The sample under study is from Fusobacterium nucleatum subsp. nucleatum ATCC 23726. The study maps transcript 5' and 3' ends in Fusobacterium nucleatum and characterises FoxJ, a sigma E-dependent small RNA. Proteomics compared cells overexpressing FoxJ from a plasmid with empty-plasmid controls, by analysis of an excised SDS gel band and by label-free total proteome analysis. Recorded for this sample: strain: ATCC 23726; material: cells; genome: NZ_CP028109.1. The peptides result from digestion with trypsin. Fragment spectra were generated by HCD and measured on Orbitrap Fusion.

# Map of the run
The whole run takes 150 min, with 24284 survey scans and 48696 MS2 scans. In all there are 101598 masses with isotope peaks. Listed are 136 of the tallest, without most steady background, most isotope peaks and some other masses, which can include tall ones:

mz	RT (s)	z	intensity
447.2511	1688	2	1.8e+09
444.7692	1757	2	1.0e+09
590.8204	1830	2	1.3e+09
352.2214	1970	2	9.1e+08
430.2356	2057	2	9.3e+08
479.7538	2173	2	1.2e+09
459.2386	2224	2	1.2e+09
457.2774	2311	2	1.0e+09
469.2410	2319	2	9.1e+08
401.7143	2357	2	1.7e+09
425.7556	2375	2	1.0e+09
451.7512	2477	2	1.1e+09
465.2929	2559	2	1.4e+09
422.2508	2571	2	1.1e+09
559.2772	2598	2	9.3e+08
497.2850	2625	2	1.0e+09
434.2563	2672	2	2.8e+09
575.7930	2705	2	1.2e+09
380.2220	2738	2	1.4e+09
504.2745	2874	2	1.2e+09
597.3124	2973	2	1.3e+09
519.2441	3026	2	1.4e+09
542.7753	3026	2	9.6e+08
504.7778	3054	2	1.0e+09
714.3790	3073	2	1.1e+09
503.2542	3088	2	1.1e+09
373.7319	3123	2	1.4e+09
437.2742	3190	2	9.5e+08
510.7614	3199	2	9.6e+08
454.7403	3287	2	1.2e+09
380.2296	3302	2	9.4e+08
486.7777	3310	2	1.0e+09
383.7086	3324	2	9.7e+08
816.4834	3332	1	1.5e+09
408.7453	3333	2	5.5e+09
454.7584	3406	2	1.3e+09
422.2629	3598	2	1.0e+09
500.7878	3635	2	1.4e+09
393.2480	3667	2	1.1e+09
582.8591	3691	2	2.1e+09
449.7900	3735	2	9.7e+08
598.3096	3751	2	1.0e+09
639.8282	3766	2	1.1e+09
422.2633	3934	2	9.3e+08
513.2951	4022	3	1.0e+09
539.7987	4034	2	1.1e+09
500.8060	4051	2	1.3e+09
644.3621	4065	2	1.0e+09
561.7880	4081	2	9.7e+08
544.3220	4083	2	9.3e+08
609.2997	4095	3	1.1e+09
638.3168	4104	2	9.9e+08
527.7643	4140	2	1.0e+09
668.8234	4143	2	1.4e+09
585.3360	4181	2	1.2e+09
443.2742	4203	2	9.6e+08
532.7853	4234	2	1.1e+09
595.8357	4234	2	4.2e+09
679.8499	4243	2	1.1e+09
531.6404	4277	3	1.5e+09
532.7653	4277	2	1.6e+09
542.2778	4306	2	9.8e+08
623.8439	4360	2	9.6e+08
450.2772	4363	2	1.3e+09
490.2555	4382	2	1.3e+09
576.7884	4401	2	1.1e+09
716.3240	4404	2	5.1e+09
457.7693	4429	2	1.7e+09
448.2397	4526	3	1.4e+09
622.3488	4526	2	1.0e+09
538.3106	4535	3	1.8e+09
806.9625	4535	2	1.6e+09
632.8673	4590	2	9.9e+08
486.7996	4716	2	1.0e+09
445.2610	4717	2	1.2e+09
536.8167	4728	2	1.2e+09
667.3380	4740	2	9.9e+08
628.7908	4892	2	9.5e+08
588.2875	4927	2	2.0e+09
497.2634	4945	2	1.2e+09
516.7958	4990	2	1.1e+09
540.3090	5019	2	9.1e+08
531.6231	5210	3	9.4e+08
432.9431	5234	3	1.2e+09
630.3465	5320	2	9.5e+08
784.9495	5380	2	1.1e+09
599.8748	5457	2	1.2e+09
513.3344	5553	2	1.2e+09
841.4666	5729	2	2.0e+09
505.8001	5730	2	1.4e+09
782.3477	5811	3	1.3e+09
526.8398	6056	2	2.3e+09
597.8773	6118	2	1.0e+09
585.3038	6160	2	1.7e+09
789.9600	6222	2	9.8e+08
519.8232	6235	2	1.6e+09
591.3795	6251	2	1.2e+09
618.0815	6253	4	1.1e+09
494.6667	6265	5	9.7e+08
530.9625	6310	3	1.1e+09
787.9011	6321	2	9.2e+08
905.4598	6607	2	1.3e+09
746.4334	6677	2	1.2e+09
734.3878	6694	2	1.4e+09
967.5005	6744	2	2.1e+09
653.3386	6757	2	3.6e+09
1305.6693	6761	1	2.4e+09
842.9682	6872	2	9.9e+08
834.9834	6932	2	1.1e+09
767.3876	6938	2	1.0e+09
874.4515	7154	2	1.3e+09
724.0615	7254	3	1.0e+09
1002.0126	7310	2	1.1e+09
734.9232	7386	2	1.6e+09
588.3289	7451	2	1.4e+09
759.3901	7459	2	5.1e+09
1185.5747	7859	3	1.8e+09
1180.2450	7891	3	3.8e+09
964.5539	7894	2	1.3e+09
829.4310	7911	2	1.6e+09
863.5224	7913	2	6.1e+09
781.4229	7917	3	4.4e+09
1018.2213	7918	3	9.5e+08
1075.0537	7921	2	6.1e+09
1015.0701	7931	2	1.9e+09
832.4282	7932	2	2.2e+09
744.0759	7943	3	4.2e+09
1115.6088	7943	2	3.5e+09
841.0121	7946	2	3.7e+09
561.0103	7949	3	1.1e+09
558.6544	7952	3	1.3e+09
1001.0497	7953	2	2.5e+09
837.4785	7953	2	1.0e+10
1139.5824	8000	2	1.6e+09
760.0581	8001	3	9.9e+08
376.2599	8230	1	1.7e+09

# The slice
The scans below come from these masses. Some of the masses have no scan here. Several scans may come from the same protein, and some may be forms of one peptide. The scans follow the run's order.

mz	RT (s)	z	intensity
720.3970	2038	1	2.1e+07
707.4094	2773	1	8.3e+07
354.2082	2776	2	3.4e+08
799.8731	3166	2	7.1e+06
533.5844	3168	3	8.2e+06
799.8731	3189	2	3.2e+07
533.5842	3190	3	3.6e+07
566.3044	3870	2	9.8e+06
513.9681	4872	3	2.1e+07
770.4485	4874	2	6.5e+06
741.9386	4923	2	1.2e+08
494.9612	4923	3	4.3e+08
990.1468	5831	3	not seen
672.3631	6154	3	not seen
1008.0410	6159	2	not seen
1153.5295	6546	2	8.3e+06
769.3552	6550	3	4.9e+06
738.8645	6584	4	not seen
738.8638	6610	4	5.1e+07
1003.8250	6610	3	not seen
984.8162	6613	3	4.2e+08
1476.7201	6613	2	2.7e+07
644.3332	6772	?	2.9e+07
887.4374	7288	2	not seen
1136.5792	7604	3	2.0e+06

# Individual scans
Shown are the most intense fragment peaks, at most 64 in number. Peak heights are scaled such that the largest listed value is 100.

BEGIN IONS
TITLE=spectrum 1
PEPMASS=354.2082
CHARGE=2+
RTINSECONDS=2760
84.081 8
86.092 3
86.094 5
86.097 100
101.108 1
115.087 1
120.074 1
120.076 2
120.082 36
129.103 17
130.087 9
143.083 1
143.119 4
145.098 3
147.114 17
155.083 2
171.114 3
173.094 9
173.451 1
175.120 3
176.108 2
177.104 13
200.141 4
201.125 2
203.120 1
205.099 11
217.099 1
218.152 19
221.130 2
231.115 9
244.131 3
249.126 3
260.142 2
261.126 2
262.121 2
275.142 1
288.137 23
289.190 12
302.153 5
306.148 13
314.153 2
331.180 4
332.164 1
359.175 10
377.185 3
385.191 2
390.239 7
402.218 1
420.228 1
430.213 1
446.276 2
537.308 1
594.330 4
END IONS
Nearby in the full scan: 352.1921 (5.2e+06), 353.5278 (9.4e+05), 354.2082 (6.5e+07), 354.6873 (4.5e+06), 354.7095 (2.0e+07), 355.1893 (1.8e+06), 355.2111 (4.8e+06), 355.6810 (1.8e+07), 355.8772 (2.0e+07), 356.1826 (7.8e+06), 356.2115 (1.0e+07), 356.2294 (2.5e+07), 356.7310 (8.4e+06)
Labelled peaks: 84.081 -> immonium K-NH3 | 86.097 -> immonium L/I | 101.108 -> immonium K | 115.087 -> int(AA-CO) | 120.082 -> immonium F | 129.103 -> y1-H2O | 130.087 -> y1-NH3 | 143.083 -> int(AA) | 143.119 -> a2 | 145.098 -> int(TA-CO) | 147.114 -> y1 | 155.083 -> int(TA-H2O) | 171.114 -> b2 | 173.094 -> int(TA) | 177.104 -> int(GF-CO) | 200.141 -> y2-H2O | 201.125 -> y2-NH3 | 205.099 -> int(GF) | 218.152 -> y2 | 221.130 -> int(FT-CO) | 231.115 -> int(FT-H2O) | 244.131 -> int(TAA) | 249.126 -> int(FT) | 288.137 -> int(GFT-H2O) | 289.190 -> y3 | 306.148 -> int(GFT) | 377.185 -> int(GFTA) | 390.239 -> y4 | 537.308 -> y5 | 594.330 -> y6
Candidates, best first:
1) IGFTAAK, confident

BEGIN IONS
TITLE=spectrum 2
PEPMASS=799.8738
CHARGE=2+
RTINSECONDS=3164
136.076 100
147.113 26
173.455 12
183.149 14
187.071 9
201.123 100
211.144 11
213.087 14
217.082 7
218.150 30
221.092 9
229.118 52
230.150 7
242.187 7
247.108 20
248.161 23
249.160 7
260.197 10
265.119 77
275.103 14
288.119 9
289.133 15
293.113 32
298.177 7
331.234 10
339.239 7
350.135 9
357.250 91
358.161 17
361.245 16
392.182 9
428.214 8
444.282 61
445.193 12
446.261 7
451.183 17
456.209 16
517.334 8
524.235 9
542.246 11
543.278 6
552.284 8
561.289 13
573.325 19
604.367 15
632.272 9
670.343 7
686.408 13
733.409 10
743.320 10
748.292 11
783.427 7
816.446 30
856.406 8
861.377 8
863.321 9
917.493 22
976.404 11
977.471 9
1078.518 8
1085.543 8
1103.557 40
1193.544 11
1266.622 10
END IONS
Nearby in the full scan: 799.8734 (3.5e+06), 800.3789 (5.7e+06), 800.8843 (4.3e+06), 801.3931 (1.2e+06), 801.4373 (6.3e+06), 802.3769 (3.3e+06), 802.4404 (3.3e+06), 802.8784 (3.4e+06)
Labelled peaks: 136.076 -> immonium Y | 201.123 -> y2-NH3 | 218.150 -> y2 | 265.119 -> a2 | 275.103 -> b2-H2O | 293.113 -> b2 | 331.234 -> y3 | 392.182 -> int(YLD) | 446.261 -> y4 | 543.278 -> y5-H2O | 561.289 -> y5 | 977.471 -> y9 | 1078.518 -> y10 | 1193.544 -> y11
Candidates, best first:
1) EYLDTGAC[Carbamidomethyl]KN[Deamidated]DIKA, probable

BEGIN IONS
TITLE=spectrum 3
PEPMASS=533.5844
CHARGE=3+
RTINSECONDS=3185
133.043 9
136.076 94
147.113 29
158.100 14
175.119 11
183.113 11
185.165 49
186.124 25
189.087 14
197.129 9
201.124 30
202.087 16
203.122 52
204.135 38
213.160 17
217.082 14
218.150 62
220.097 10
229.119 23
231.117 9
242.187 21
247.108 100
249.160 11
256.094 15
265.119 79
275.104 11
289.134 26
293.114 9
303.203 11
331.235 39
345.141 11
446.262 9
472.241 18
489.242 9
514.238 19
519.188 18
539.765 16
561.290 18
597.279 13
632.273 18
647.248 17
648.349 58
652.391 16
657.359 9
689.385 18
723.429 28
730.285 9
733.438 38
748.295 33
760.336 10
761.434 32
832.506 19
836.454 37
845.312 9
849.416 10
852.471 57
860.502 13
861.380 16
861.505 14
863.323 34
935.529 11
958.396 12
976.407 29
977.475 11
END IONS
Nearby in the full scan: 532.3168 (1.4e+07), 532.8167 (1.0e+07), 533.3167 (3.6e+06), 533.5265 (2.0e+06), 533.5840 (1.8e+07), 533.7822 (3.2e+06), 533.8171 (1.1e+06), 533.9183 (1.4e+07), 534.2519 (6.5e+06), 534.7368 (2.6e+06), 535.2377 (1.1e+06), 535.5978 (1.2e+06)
The same neutral mass as scan 2, in a different charge state and at about the same time. Recurring here: scan 2's b2, y2, y3, y4, y5 and y9.
Labelled peaks: 133.043 -> immonium C(cam) | 136.076 -> immonium Y | 201.124 -> y2-NH3 | 218.150 -> y2 | 265.119 -> a2 | 275.104 -> b2-H2O | 293.114 -> b2 | 331.235 -> y3 | 345.141 -> int(DTGA) | 446.262 -> y4 | 472.241 -> int(KN[Deamidated]DI) | 489.242 -> y9^2+ | 519.188 -> int(C[Carbamidomethyl]KN[Deamidated]D) | 539.765 -> y10^2+ | 561.290 -> y5 | 597.279 -> y11^2+ | 689.385 -> y6 | 849.416 -> y7 | 977.475 -> y9
Candidates, best first:
1) EYLDTGAC[Carbamidomethyl]KN[Deamidated]DIKA, confident

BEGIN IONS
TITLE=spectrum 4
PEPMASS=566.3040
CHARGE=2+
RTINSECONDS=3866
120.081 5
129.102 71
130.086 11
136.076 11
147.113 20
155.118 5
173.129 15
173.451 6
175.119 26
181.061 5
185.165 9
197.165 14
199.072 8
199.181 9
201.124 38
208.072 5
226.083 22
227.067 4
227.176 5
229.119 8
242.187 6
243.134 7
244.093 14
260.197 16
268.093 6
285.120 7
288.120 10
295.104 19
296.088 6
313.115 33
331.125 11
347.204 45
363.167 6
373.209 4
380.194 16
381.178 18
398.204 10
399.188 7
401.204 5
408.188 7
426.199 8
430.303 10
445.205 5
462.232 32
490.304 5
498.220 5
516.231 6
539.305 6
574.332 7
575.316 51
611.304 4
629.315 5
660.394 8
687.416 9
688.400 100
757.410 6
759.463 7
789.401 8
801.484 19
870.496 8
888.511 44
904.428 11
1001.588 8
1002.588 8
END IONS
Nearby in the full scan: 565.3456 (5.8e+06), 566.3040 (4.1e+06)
Labelled peaks: 173.129 -> int(SI-CO) | 175.119 -> y1 | 199.181 -> int(IL-CO) | 201.124 -> int(SI) | 226.083 -> b2-H2O | 227.067 -> b2-NH3 | 227.176 -> int(IL) | 229.119 -> int(IN[Deamidated]) | 244.093 -> b2 | 288.120 -> int(N[Deamidated]TA) | 313.115 -> b3-H2O | 331.125 -> b3 | 347.204 -> y3 | 401.204 -> int(IN[Deamidated]TA) | 426.199 -> b4-H2O | 445.205 -> y4-NH3 | 462.232 -> y4 | 575.316 -> y5 | 688.400 -> y6 | 801.484 -> y7 | 888.511 -> y8
Candidates, best first:
1) ENSILIN[Deamidated]TAR, confident

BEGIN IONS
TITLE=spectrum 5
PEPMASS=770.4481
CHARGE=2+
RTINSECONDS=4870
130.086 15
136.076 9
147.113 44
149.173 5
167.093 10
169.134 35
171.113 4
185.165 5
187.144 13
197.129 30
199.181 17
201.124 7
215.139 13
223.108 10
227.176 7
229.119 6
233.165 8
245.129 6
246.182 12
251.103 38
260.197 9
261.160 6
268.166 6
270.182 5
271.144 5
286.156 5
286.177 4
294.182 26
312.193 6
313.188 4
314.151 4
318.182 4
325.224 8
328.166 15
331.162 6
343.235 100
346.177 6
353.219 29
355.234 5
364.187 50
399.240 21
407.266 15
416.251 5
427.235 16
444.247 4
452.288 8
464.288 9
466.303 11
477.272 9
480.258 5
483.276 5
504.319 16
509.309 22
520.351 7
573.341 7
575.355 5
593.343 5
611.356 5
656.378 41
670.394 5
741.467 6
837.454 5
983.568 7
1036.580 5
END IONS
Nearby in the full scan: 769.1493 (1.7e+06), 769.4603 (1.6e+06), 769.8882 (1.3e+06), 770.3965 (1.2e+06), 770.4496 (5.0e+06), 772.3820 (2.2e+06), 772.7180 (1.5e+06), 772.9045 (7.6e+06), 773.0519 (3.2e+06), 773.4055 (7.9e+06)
Labelled peaks: 130.086 -> y1-NH3 | 147.113 -> y1 | 260.197 -> y2 | 331.162 -> b3 | 407.266 -> y3 | 416.251 -> a4 | 444.247 -> b4 | 483.276 -> b8^2+ | 504.319 -> y4 | 575.355 -> y5 | 983.568 -> y8 | 1036.580 -> b9
Candidates, best first:
1) KSDIITLH[Carbamidomethyl]APFIK, likely

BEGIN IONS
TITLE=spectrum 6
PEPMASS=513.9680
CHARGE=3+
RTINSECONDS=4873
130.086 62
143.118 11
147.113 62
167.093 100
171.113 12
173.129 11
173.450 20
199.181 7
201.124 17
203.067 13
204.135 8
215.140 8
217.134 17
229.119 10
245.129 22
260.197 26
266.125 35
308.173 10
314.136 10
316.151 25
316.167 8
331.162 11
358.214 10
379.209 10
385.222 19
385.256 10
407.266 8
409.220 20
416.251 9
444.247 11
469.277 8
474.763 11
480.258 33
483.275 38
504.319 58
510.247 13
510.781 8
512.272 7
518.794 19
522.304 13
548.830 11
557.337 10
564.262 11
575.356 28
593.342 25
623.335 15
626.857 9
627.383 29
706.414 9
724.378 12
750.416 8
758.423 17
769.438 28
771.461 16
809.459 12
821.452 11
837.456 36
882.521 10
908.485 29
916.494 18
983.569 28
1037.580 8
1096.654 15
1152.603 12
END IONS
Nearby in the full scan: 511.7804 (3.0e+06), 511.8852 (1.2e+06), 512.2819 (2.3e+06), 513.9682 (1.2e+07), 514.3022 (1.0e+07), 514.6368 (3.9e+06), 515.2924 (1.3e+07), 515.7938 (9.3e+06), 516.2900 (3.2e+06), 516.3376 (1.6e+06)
Labelled peaks: 130.086 -> y1-NH3 | 147.113 -> y1 | 201.124 -> int(DI-CO) | 203.067 -> int(SD) | 204.135 -> y3^2+ | 215.140 -> int(IT) | 217.134 -> int(PF-CO) | 229.119 -> int(DI) | 245.129 -> int(PF) | 260.197 -> y2 | 266.125 -> int(H[Carbamidomethyl]A) | 308.173 -> int(LH[Carbamidomethyl]) | 314.136 -> b3-NH3 | 316.151 -> int(SDI) | 316.167 -> int(APF) | 331.162 -> b3 | 358.214 -> int(PFI) | 379.209 -> int(LH[Carbamidomethyl]A) | 385.222 -> y6^2+ | 407.266 -> y3 | 409.220 -> int(TLH[Carbamidomethyl]) | 416.251 -> a4 | 444.247 -> b4 | 474.763 -> b8-NH3^2+ | 480.258 -> int(TLH[Carbamidomethyl]A) | 483.275 -> b8^2+ | 504.319 -> y4 | 510.247 -> int(H[Carbamidomethyl]APF) | 518.794 -> b9^2+ | 522.304 -> int(ITLH[Carbamidomethyl]) | 548.830 -> y9^2+ | 575.356 -> y5 | 769.438 -> y6 | 771.461 -> b7 | 882.521 -> y7 | 983.569 -> y8 | 1096.654 -> y9
Candidates, best first:
1) KSDIITLH[Carbamidomethyl]APFIK, probable

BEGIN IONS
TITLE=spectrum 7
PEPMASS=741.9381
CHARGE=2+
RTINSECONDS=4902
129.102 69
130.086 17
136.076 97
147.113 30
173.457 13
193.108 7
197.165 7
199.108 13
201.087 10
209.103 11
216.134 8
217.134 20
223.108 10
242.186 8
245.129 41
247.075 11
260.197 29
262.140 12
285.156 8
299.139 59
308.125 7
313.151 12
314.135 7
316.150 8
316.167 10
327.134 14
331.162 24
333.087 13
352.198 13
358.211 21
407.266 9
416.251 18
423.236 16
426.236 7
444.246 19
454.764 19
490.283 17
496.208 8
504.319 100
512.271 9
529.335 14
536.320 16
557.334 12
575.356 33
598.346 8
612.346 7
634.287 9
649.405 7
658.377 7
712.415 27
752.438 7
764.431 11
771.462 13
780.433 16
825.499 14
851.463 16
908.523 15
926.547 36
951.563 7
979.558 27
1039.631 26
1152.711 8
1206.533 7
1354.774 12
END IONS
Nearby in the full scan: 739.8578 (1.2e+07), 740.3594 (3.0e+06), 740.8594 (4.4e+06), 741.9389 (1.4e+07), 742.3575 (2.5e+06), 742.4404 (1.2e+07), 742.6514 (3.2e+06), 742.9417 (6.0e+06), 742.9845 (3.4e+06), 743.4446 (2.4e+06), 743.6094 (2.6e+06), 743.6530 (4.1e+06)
Against scan 6, the neutral mass is about 57.02 Da lighter. Recurring here: that scan's b3, b4, b7, y1, y2, y3, y4 and y5. Moved by the same mass, divided by the ion's charge: that scan's b8^2+ to 454.764, b9^2+ to 490.283, y6 to 712.415, y7 to 825.499, y8 to 926.547.
Labelled peaks: 129.102 -> y1-H2O | 130.086 -> y1-NH3 | 147.113 -> y1 | 199.108 -> b2-NH3 | 209.103 -> int(HA) | 216.134 -> b2 | 217.134 -> int(PF-CO) | 242.186 -> y2-H2O | 245.129 -> int(PF) | 260.197 -> y2 | 313.151 -> b3-H2O | 314.135 -> b3-NH3 | 316.150 -> int(SDI) | 316.167 -> int(APF) | 331.162 -> b3 | 352.198 -> int(TLH) | 358.211 -> int(PFI) | 407.266 -> y3 | 416.251 -> a4 | 423.236 -> int(TLHA) | 426.236 -> b4-H2O | 444.246 -> b4 | 454.764 -> b8^2+ | 490.283 -> b9^2+ | 504.319 -> y4 | 529.335 -> a5 | 557.334 -> b5 | 575.356 -> y5 | 612.346 -> b11^2+ | 658.377 -> b6 | 712.415 -> y6 | 771.462 -> b7 | 825.499 -> y7 | 908.523 -> b8 | 926.547 -> y8 | 951.563 -> a9 | 979.558 -> b9 | 1039.631 -> y9 | 1152.711 -> y10 | 1354.774 -> y12
Candidates, best first:
1) KSDIITLHAPFIK, confident

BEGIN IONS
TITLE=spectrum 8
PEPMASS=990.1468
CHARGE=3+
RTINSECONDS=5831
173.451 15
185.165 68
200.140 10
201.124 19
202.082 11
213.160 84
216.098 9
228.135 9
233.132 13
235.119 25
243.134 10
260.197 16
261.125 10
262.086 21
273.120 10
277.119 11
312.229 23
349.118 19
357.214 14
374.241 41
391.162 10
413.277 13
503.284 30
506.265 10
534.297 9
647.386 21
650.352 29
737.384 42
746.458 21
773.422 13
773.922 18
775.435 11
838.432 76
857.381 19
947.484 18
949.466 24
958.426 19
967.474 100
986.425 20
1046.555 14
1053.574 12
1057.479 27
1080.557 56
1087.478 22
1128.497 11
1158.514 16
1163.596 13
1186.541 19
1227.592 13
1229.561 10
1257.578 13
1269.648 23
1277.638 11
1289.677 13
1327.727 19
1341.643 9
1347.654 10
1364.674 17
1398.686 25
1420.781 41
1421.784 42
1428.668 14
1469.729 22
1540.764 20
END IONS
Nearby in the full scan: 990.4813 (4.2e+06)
Labelled peaks: 185.165 -> a2 | 200.140 -> int(NL-CO) | 201.124 -> int(VT) | 202.082 -> int(SN) | 213.160 -> b2 | 228.135 -> int(NL) | 233.132 -> int(M[Oxidation]I-CO) | 235.119 -> int(PH) | 243.134 -> int(IE) | 260.197 -> y2 | 261.125 -> int(M[Oxidation]I) | 262.086 -> int(NM[Oxidation]) | 273.120 -> int(ASN) | 277.119 -> int(FE) | 312.229 -> b3 | 349.118 -> int(SNM[Oxidation]) | 357.214 -> y3-NH3 | 374.241 -> y3 | 391.162 -> int(FEN) | 413.277 -> b4 | 503.284 -> y4 | 647.386 -> b6 | 650.352 -> y5 | 737.384 -> y6 | 746.458 -> b7 | 838.432 -> y7 | 949.466 -> y8-H2O | 958.426 -> y17^2+ | 967.474 -> y8 | 1053.574 -> b10 | 1080.557 -> y9 | 1163.596 -> y10-CH4SO | 1227.592 -> y10 | 1269.648 -> b12 | 1277.638 -> y11-CH4SO | 1341.643 -> y11 | 1364.674 -> y12-CH4SO | 1398.686 -> b13 | 1428.668 -> y12 | 1469.729 -> b14 | 1540.764 -> b15
Candidates, best first:
1) VLVTPHVGSYTDEAASNM[Oxidation]IETSFENLK, confident

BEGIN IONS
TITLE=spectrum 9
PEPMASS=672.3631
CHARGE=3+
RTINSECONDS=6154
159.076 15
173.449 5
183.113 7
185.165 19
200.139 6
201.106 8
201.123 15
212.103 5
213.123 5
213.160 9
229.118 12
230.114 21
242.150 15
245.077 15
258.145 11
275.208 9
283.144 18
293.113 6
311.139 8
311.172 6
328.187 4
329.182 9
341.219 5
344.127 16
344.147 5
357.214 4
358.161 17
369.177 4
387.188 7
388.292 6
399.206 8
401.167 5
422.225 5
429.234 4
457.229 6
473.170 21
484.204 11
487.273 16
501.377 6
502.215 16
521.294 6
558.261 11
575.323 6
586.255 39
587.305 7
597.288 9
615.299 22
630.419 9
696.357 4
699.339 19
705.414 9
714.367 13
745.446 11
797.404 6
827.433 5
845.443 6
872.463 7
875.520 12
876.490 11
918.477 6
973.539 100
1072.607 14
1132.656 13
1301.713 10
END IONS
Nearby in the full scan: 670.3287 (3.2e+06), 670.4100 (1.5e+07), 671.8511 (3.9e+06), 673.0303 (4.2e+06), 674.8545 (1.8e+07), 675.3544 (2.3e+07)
Labelled peaks: 159.076 -> b2 | 183.113 -> int(VT-H2O) | 185.165 -> int(IV-CO) | 201.123 -> int(VT) | 212.103 -> int(TQ-H2O) | 213.160 -> int(IV) | 229.118 -> int(VE) | 230.114 -> int(TQ) | 245.077 -> int(ED) | 258.145 -> b3 | 275.208 -> y2 | 311.172 -> int(VTQ-H2O) | 328.187 -> int(DIV) | 329.182 -> int(VTQ) | 344.127 -> int(PMD) | 344.147 -> int(VED) | 358.161 -> int(EDI) | 369.177 -> b4-H2O | 387.188 -> b4 | 388.292 -> y3 | 401.167 -> int(GVED) | 429.234 -> int(DIVT) | 457.229 -> int(VEDI) | 473.170 -> int(PMDE) | 484.204 -> b5-H2O | 487.273 -> y8^2+ | 501.377 -> y4 | 502.215 -> b5 | 586.255 -> int(PMDEL) | 587.305 -> a6 | 597.288 -> b6-H2O | 615.299 -> b6 | 630.419 -> y5 | 696.357 -> b7-H2O | 699.339 -> int(PMDELI) | 714.367 -> b7 | 745.446 -> y6 | 797.404 -> b8-H2O | 876.490 -> y7 | 973.539 -> y8 | 1072.607 -> y9 | 1301.713 -> y11
Candidates, best first:
1) TGVEDIVTQVPMDELIKK, confident

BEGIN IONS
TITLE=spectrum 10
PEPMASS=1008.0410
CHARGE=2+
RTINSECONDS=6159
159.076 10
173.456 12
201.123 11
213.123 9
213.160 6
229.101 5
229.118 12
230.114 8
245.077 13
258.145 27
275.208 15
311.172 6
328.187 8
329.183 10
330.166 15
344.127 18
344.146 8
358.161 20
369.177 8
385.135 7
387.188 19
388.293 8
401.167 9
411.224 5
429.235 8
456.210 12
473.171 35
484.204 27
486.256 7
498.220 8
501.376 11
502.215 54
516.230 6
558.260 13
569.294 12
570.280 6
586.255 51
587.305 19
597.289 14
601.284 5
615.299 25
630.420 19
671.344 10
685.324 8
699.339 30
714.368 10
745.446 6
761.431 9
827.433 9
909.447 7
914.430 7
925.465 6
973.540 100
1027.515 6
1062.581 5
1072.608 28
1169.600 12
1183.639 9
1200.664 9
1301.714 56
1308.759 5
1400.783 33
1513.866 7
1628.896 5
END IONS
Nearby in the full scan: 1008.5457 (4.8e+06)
The same neutral mass as scan 9, at another charge and at about the same time. The peaks in common include that scan's y2, y3, y4, y5, y6, y8, y9 and y11.
Labelled peaks: 159.076 -> b2 | 201.123 -> int(VT) | 213.160 -> int(IV) | 229.101 -> int(PM) | 229.118 -> int(VE) | 230.114 -> int(TQ) | 245.077 -> int(ED) | 258.145 -> b3 | 275.208 -> y2 | 311.172 -> int(VTQ-H2O) | 328.187 -> int(DIV) | 329.183 -> int(VTQ) | 344.127 -> int(PMD) | 344.146 -> int(VED) | 358.161 -> int(EDI) | 369.177 -> b4-H2O | 387.188 -> b4 | 388.293 -> y3 | 401.167 -> int(GVED) | 429.235 -> int(DIVT) | 473.171 -> int(PMDE) | 484.204 -> b5-H2O | 501.376 -> y4 | 502.215 -> b5 | 586.255 -> int(PMDEL) | 587.305 -> a6 | 597.289 -> b6-H2O | 615.299 -> b6 | 630.420 -> y5 | 699.339 -> int(PMDELI) | 714.368 -> b7 | 745.446 -> y6 | 925.465 -> b9-H2O | 973.540 -> y8 | 1072.608 -> y9 | 1183.639 -> y10-NH3 | 1200.664 -> y10 | 1301.714 -> y11 | 1400.783 -> y12 | 1513.866 -> y13 | 1628.896 -> y14
Candidates, best first:
1) TGVEDIVTQVPMDELIKK, confident

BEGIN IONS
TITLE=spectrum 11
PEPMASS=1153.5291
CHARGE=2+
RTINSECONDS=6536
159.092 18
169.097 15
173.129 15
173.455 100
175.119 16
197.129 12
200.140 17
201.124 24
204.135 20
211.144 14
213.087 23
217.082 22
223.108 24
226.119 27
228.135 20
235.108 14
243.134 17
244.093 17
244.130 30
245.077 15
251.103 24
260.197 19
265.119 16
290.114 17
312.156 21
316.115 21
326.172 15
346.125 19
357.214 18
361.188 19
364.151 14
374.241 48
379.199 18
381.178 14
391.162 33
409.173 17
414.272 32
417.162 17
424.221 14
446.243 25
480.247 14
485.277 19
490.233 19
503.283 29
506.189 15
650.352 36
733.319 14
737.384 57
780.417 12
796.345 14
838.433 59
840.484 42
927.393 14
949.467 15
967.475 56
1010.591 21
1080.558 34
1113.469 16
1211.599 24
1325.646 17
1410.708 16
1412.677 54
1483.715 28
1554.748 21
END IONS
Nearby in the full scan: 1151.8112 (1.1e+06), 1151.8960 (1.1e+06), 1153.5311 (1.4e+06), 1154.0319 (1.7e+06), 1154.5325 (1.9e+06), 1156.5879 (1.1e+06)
Against scan 8, the neutral mass is about 662.37 Da lighter. Shared peaks include scan 8's y2, y3, y4, y5, y6, y7, y8 and y9.
Labelled peaks: 226.119 -> b3-H2O | 244.130 -> b3 | 260.197 -> y2 | 316.115 -> int(DEA) | 346.125 -> int(TDE) | 357.214 -> y3-NH3 | 364.151 -> int(SFE) | 374.241 -> y3 | 391.162 -> int(FEN) | 409.173 -> int(GSYT) | 417.162 -> int(TDEA) | 485.277 -> y4-H2O | 490.233 -> b5-H2O | 503.283 -> y4 | 650.352 -> y5 | 737.384 -> y6 | 838.433 -> y7 | 949.467 -> y8-H2O | 967.475 -> y8 | 1080.558 -> y9 | 1211.599 -> y10 | 1325.646 -> y11 | 1412.677 -> y12 | 1483.715 -> y13 | 1554.748 -> y14
Candidates, best first:
1) VGSYTDEAASNMIETSFENLK, confident

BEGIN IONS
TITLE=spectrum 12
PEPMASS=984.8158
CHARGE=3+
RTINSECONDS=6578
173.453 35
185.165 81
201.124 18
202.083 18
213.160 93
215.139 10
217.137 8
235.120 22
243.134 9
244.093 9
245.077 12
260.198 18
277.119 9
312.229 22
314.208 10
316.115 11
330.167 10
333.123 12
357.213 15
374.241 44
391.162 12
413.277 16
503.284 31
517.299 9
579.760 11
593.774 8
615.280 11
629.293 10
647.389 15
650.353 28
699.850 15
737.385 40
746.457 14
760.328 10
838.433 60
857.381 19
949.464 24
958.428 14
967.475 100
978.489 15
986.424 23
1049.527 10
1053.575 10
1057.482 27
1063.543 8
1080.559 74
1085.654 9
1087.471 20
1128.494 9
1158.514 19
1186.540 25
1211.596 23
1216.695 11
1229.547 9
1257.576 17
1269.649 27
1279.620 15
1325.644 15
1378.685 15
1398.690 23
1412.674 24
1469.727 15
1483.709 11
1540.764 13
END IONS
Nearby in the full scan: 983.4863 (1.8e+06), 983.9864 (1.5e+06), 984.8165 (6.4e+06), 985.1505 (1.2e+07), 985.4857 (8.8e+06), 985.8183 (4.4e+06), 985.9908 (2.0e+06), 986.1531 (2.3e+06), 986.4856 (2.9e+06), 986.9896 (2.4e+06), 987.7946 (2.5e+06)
Relative to scan 8, the neutral mass is about 15.99 Da lighter. Recurring here: scan 8's y2, y3, y4, y5, y6, y7, y8 and y9. Shifted by that mass: scan 8's y10 to 1211.596, y11 to 1325.644, y12 to 1412.674.
Labelled peaks: 185.165 -> a2 | 201.124 -> int(VT) | 202.083 -> int(SN) | 213.160 -> b2 | 215.139 -> int(IE-CO) | 235.120 -> int(PH) | 243.134 -> int(IE) | 244.093 -> int(EN) | 245.077 -> int(DE) | 260.198 -> y2 | 277.119 -> int(FE) | 312.229 -> b3 | 314.208 -> int(LVT) | 316.115 -> int(DEA) | 333.123 -> int(SNM) | 357.213 -> y3-NH3 | 374.241 -> y3 | 391.162 -> int(FEN) | 413.277 -> b4 | 503.284 -> y4 | 647.389 -> b6 | 650.353 -> y5 | 699.850 -> b13^2+ | 737.385 -> y6 | 746.457 -> b7 | 838.433 -> y7 | 949.464 -> y8-H2O | 967.475 -> y8 | 1053.575 -> b10 | 1080.559 -> y9 | 1211.596 -> y10 | 1269.649 -> b12 | 1325.644 -> y11 | 1398.690 -> b13 | 1412.674 -> y12 | 1469.727 -> b14 | 1483.709 -> y13 | 1540.764 -> b15
Candidates, best first:
1) VLVTPHVGSYTDEAASNMIETSFENLK, confident

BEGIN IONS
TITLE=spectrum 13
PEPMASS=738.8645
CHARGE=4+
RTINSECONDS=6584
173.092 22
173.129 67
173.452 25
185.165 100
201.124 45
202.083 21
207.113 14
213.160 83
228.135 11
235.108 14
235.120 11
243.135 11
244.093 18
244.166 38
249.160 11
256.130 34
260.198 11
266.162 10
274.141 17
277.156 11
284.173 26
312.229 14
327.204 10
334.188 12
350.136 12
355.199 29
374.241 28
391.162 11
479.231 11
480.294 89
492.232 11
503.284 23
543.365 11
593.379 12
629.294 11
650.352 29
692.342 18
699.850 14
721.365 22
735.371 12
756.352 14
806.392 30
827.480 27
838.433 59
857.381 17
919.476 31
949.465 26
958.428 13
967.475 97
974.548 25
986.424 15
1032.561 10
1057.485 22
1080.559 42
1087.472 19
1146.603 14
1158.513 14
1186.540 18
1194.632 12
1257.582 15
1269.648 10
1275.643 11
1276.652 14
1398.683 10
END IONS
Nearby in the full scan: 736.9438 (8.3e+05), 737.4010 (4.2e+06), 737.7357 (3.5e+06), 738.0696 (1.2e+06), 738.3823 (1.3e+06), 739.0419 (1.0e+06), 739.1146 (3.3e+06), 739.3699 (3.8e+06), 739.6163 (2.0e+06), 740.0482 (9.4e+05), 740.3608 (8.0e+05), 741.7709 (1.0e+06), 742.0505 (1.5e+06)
The same neutral mass as scan 12, in a different charge state and at about the same time. The peaks in common include that scan's b13^2+, y2, y3, y4, y5, y7, y8 and y9.
Labelled peaks: 185.165 -> a2 | 213.160 -> b2 | 260.198 -> y2 | 312.229 -> b3 | 334.188 -> int(PHV) | 374.241 -> y3 | 391.162 -> int(FEN) | 503.284 -> y4 | 650.352 -> y5 | 699.850 -> b13^2+ | 735.371 -> b14^2+ | 838.433 -> y7 | 949.465 -> y8-H2O | 967.475 -> y8 | 1080.559 -> y9 | 1269.648 -> b12 | 1398.683 -> b13
Candidates, best first:
1) VLVTPHVGSYTDEAASNMIETSFENLK, probable
Probably mixed in: SIENLLNSIEESK/2 at m/z 738.38, with 201.124 -> b2 | 492.232 -> y4 | 806.392 -> y7 | 919.476 -> y8 | 1032.561 -> y9 | 1146.603 -> y10 | 1275.643 -> y11

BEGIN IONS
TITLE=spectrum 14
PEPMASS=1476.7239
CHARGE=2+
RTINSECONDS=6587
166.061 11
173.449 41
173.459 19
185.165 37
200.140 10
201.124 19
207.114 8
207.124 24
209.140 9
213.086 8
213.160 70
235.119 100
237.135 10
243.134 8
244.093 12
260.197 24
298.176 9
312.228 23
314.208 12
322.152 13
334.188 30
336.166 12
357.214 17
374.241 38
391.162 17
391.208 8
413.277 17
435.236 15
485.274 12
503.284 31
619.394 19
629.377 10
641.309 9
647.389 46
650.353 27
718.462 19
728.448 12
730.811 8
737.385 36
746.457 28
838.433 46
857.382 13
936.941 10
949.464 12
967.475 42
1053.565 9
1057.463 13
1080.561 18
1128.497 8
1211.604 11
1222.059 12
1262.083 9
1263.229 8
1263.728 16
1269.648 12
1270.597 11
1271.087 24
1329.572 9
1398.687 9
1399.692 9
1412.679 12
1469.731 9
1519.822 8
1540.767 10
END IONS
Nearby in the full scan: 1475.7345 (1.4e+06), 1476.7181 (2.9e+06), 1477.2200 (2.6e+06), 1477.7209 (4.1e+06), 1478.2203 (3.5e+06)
Same neutral mass as scan 13, at another charge and at about the same time. Shared peaks include that scan's b13, y2, y3, y4, y5, y7, y8 and y9.
Labelled peaks: 185.165 -> a2 | 201.124 -> int(VT) | 207.124 -> int(PH-CO) | 209.140 -> int(HV-CO) | 213.160 -> b2 | 235.119 -> int(PH) | 237.135 -> int(HV) | 243.134 -> int(IE) | 244.093 -> int(EN) | 260.197 -> y2 | 298.176 -> int(VTP) | 312.228 -> b3 | 314.208 -> int(LVT) | 334.188 -> int(PHV) | 336.166 -> int(TPH) | 357.214 -> y3-NH3 | 374.241 -> y3 | 391.162 -> int(FEN) | 391.208 -> int(PHVG) | 413.277 -> b4 | 435.236 -> int(VTPH) | 485.274 -> y4-H2O | 503.284 -> y4 | 619.394 -> a6 | 629.377 -> b6-H2O | 641.309 -> int(PHVGSY) | 647.389 -> b6 | 650.353 -> y5 | 718.462 -> a7 | 728.448 -> b7-H2O | 737.385 -> y6 | 746.457 -> b7 | 838.433 -> y7 | 936.941 -> b18^2+ | 949.464 -> y8-H2O | 967.475 -> y8 | 1080.561 -> y9 | 1211.604 -> y10 | 1222.059 -> y22^2+ | 1262.083 -> y23-NH3^2+ | 1269.648 -> b12 | 1270.597 -> y23^2+ | 1271.087 -> y23^2+ iso1 | 1398.687 -> b13 | 1399.692 -> b13 iso1 | 1412.679 -> y12 | 1469.731 -> b14 | 1540.767 -> b15
Candidates, best first:
1) VLVTPHVGSYTDEAASNMIETSFENLK, confident

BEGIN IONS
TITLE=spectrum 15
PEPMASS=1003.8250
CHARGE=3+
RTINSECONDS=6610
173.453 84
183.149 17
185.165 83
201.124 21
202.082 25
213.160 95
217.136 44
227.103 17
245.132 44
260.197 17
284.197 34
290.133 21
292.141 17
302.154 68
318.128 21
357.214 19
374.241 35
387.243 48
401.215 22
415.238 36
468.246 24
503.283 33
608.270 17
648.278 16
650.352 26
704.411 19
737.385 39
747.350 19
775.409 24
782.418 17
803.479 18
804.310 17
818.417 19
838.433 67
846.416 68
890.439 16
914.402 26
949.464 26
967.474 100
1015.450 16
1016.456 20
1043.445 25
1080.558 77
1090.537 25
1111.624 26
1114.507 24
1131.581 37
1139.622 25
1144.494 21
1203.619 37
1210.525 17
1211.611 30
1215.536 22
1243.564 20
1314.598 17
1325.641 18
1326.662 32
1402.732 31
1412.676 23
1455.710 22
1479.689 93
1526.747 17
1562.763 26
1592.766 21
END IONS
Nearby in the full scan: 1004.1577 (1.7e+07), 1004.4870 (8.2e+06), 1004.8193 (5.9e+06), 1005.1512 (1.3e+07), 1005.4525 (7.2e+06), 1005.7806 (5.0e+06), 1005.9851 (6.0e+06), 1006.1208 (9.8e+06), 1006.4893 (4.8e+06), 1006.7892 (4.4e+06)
Against scan 14, the neutral mass is about 57.02 Da heavier. Recurring here: scan 14's y3, y4, y5, y6, y7, y8, y9 and y12. Moved by the same mass: that scan's b6 to 704.411, b7 to 803.479, b12 to 1326.662, b13 to 1455.710, b14 to 1526.747.
Labelled peaks: 185.165 -> a2 | 213.160 -> b2 | 260.197 -> y2 | 318.128 -> int(ETS) | 357.214 -> y3-NH3 | 374.241 -> y3 | 503.283 -> y4 | 650.352 -> y5 | 704.411 -> b6 | 737.385 -> y6 | 803.479 -> b7 | 838.433 -> y7 | 949.464 -> y8-H2O | 967.474 -> y8 | 1080.558 -> y9 | 1325.641 -> y11 | 1326.662 -> b12 | 1412.676 -> y12 | 1455.710 -> b13 | 1526.747 -> b14
Candidates, best first:
1) VLVTPH[Carbamidomethyl]VGSYTDEAASNMIETSFENLK, likely

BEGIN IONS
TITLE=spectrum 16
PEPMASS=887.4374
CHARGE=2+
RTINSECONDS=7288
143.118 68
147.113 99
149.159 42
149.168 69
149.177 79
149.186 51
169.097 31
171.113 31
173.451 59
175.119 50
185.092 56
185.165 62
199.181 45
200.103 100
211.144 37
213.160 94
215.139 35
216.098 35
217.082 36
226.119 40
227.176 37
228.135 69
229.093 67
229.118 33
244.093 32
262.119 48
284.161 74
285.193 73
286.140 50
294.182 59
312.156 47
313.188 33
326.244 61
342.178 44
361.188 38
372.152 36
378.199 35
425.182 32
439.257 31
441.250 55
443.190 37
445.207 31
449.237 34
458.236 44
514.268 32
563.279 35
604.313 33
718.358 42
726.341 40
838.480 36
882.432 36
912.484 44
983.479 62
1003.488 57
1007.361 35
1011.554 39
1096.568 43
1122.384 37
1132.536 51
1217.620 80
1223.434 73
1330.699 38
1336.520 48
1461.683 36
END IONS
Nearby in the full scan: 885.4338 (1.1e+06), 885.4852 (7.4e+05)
Labelled peaks: 147.113 -> y1 | 200.103 -> b3 | 285.193 -> a4 | 294.182 -> y2 | 313.188 -> b4 | 441.250 -> y3 | 604.313 -> y4 | 718.358 -> y5 | 1003.488 -> y8 | 1132.536 -> y9 | 1461.683 -> y12
Candidates, best first:
1) AAGIDTIEGEVNYFFK, confident

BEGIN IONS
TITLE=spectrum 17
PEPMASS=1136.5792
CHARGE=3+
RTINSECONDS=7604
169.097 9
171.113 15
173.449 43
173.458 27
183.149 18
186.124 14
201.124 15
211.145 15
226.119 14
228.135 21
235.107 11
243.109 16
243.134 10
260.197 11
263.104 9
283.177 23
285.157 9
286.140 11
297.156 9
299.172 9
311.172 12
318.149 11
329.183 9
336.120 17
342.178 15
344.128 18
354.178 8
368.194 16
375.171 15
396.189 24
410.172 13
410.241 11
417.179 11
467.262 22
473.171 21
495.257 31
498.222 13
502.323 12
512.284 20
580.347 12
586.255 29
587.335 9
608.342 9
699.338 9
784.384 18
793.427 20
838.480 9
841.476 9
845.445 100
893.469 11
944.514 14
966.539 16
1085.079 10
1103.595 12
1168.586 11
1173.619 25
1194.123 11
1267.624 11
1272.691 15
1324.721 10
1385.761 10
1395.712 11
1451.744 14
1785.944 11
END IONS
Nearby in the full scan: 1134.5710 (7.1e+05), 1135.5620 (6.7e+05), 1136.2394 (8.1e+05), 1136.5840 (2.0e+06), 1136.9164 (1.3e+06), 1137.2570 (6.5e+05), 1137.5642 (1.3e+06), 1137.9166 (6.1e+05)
Labelled peaks: none made
Candidates, best first: not identified

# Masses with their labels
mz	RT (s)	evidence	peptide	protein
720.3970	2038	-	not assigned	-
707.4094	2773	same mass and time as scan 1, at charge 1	IGFTAAK	pdxB
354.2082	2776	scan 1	IGFTAAK	pdxB
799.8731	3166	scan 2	EYLDTGAC[Carbamidomethyl]KN[Deamidated]DIKA	pdxB
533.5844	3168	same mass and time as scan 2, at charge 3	EYLDTGAC[Carbamidomethyl]KN[Deamidated]DIKA	pdxB
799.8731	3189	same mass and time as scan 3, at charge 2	EYLDTGAC[Carbamidomethyl]KN[Deamidated]DIKA	pdxB
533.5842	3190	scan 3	EYLDTGAC[Carbamidomethyl]KN[Deamidated]DIKA	pdxB
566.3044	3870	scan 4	ENSILIN[Deamidated]TAR	pdxB
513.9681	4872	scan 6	KSDIITLH[Carbamidomethyl]APFIK	pdxB
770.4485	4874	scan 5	KSDIITLH[Carbamidomethyl]APFIK (uncertain)	pdxB, if the peptide is right
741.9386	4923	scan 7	KSDIITLHAPFIK	pdxB
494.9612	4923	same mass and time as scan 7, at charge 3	KSDIITLHAPFIK	pdxB
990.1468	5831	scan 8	VLVTPHVGSYTDEAASNM[Oxidation]IETSFENLK	pdxB
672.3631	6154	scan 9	TGVEDIVTQVPMDELIKK	pdxB
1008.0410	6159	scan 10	TGVEDIVTQVPMDELIKK	pdxB
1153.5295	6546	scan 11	VGSYTDEAASNMIETSFENLK	pdxB
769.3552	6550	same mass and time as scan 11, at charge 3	VGSYTDEAASNMIETSFENLK	pdxB
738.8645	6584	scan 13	VLVTPHVGSYTDEAASNMIETSFENLK	pdxB
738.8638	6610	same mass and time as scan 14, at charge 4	VLVTPHVGSYTDEAASNMIETSFENLK	pdxB
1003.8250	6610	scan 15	VLVTPH[Carbamidomethyl]VGSYTDEAASNMIETSFENLK (uncertain)	pdxB, if the peptide is right
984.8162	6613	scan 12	VLVTPHVGSYTDEAASNMIETSFENLK	pdxB
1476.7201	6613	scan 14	VLVTPHVGSYTDEAASNMIETSFENLK	pdxB
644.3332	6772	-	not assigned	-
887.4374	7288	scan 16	AAGIDTIEGEVNYFFK	pdxB
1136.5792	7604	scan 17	not assigned	-

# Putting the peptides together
- Scans 1, 2, 3, 4, 6, 7, 8, 9, 10, 11, 12, 13, 14 and 16: 8 peptides of 4-phosphoerythronate dehydrogenase (pdxB, D5RE86). These scans cover residues 159-165, 183-212, 228-237, 257-272 and 298-338 of its 338 residues. Scans 5 and 15 may belong here too.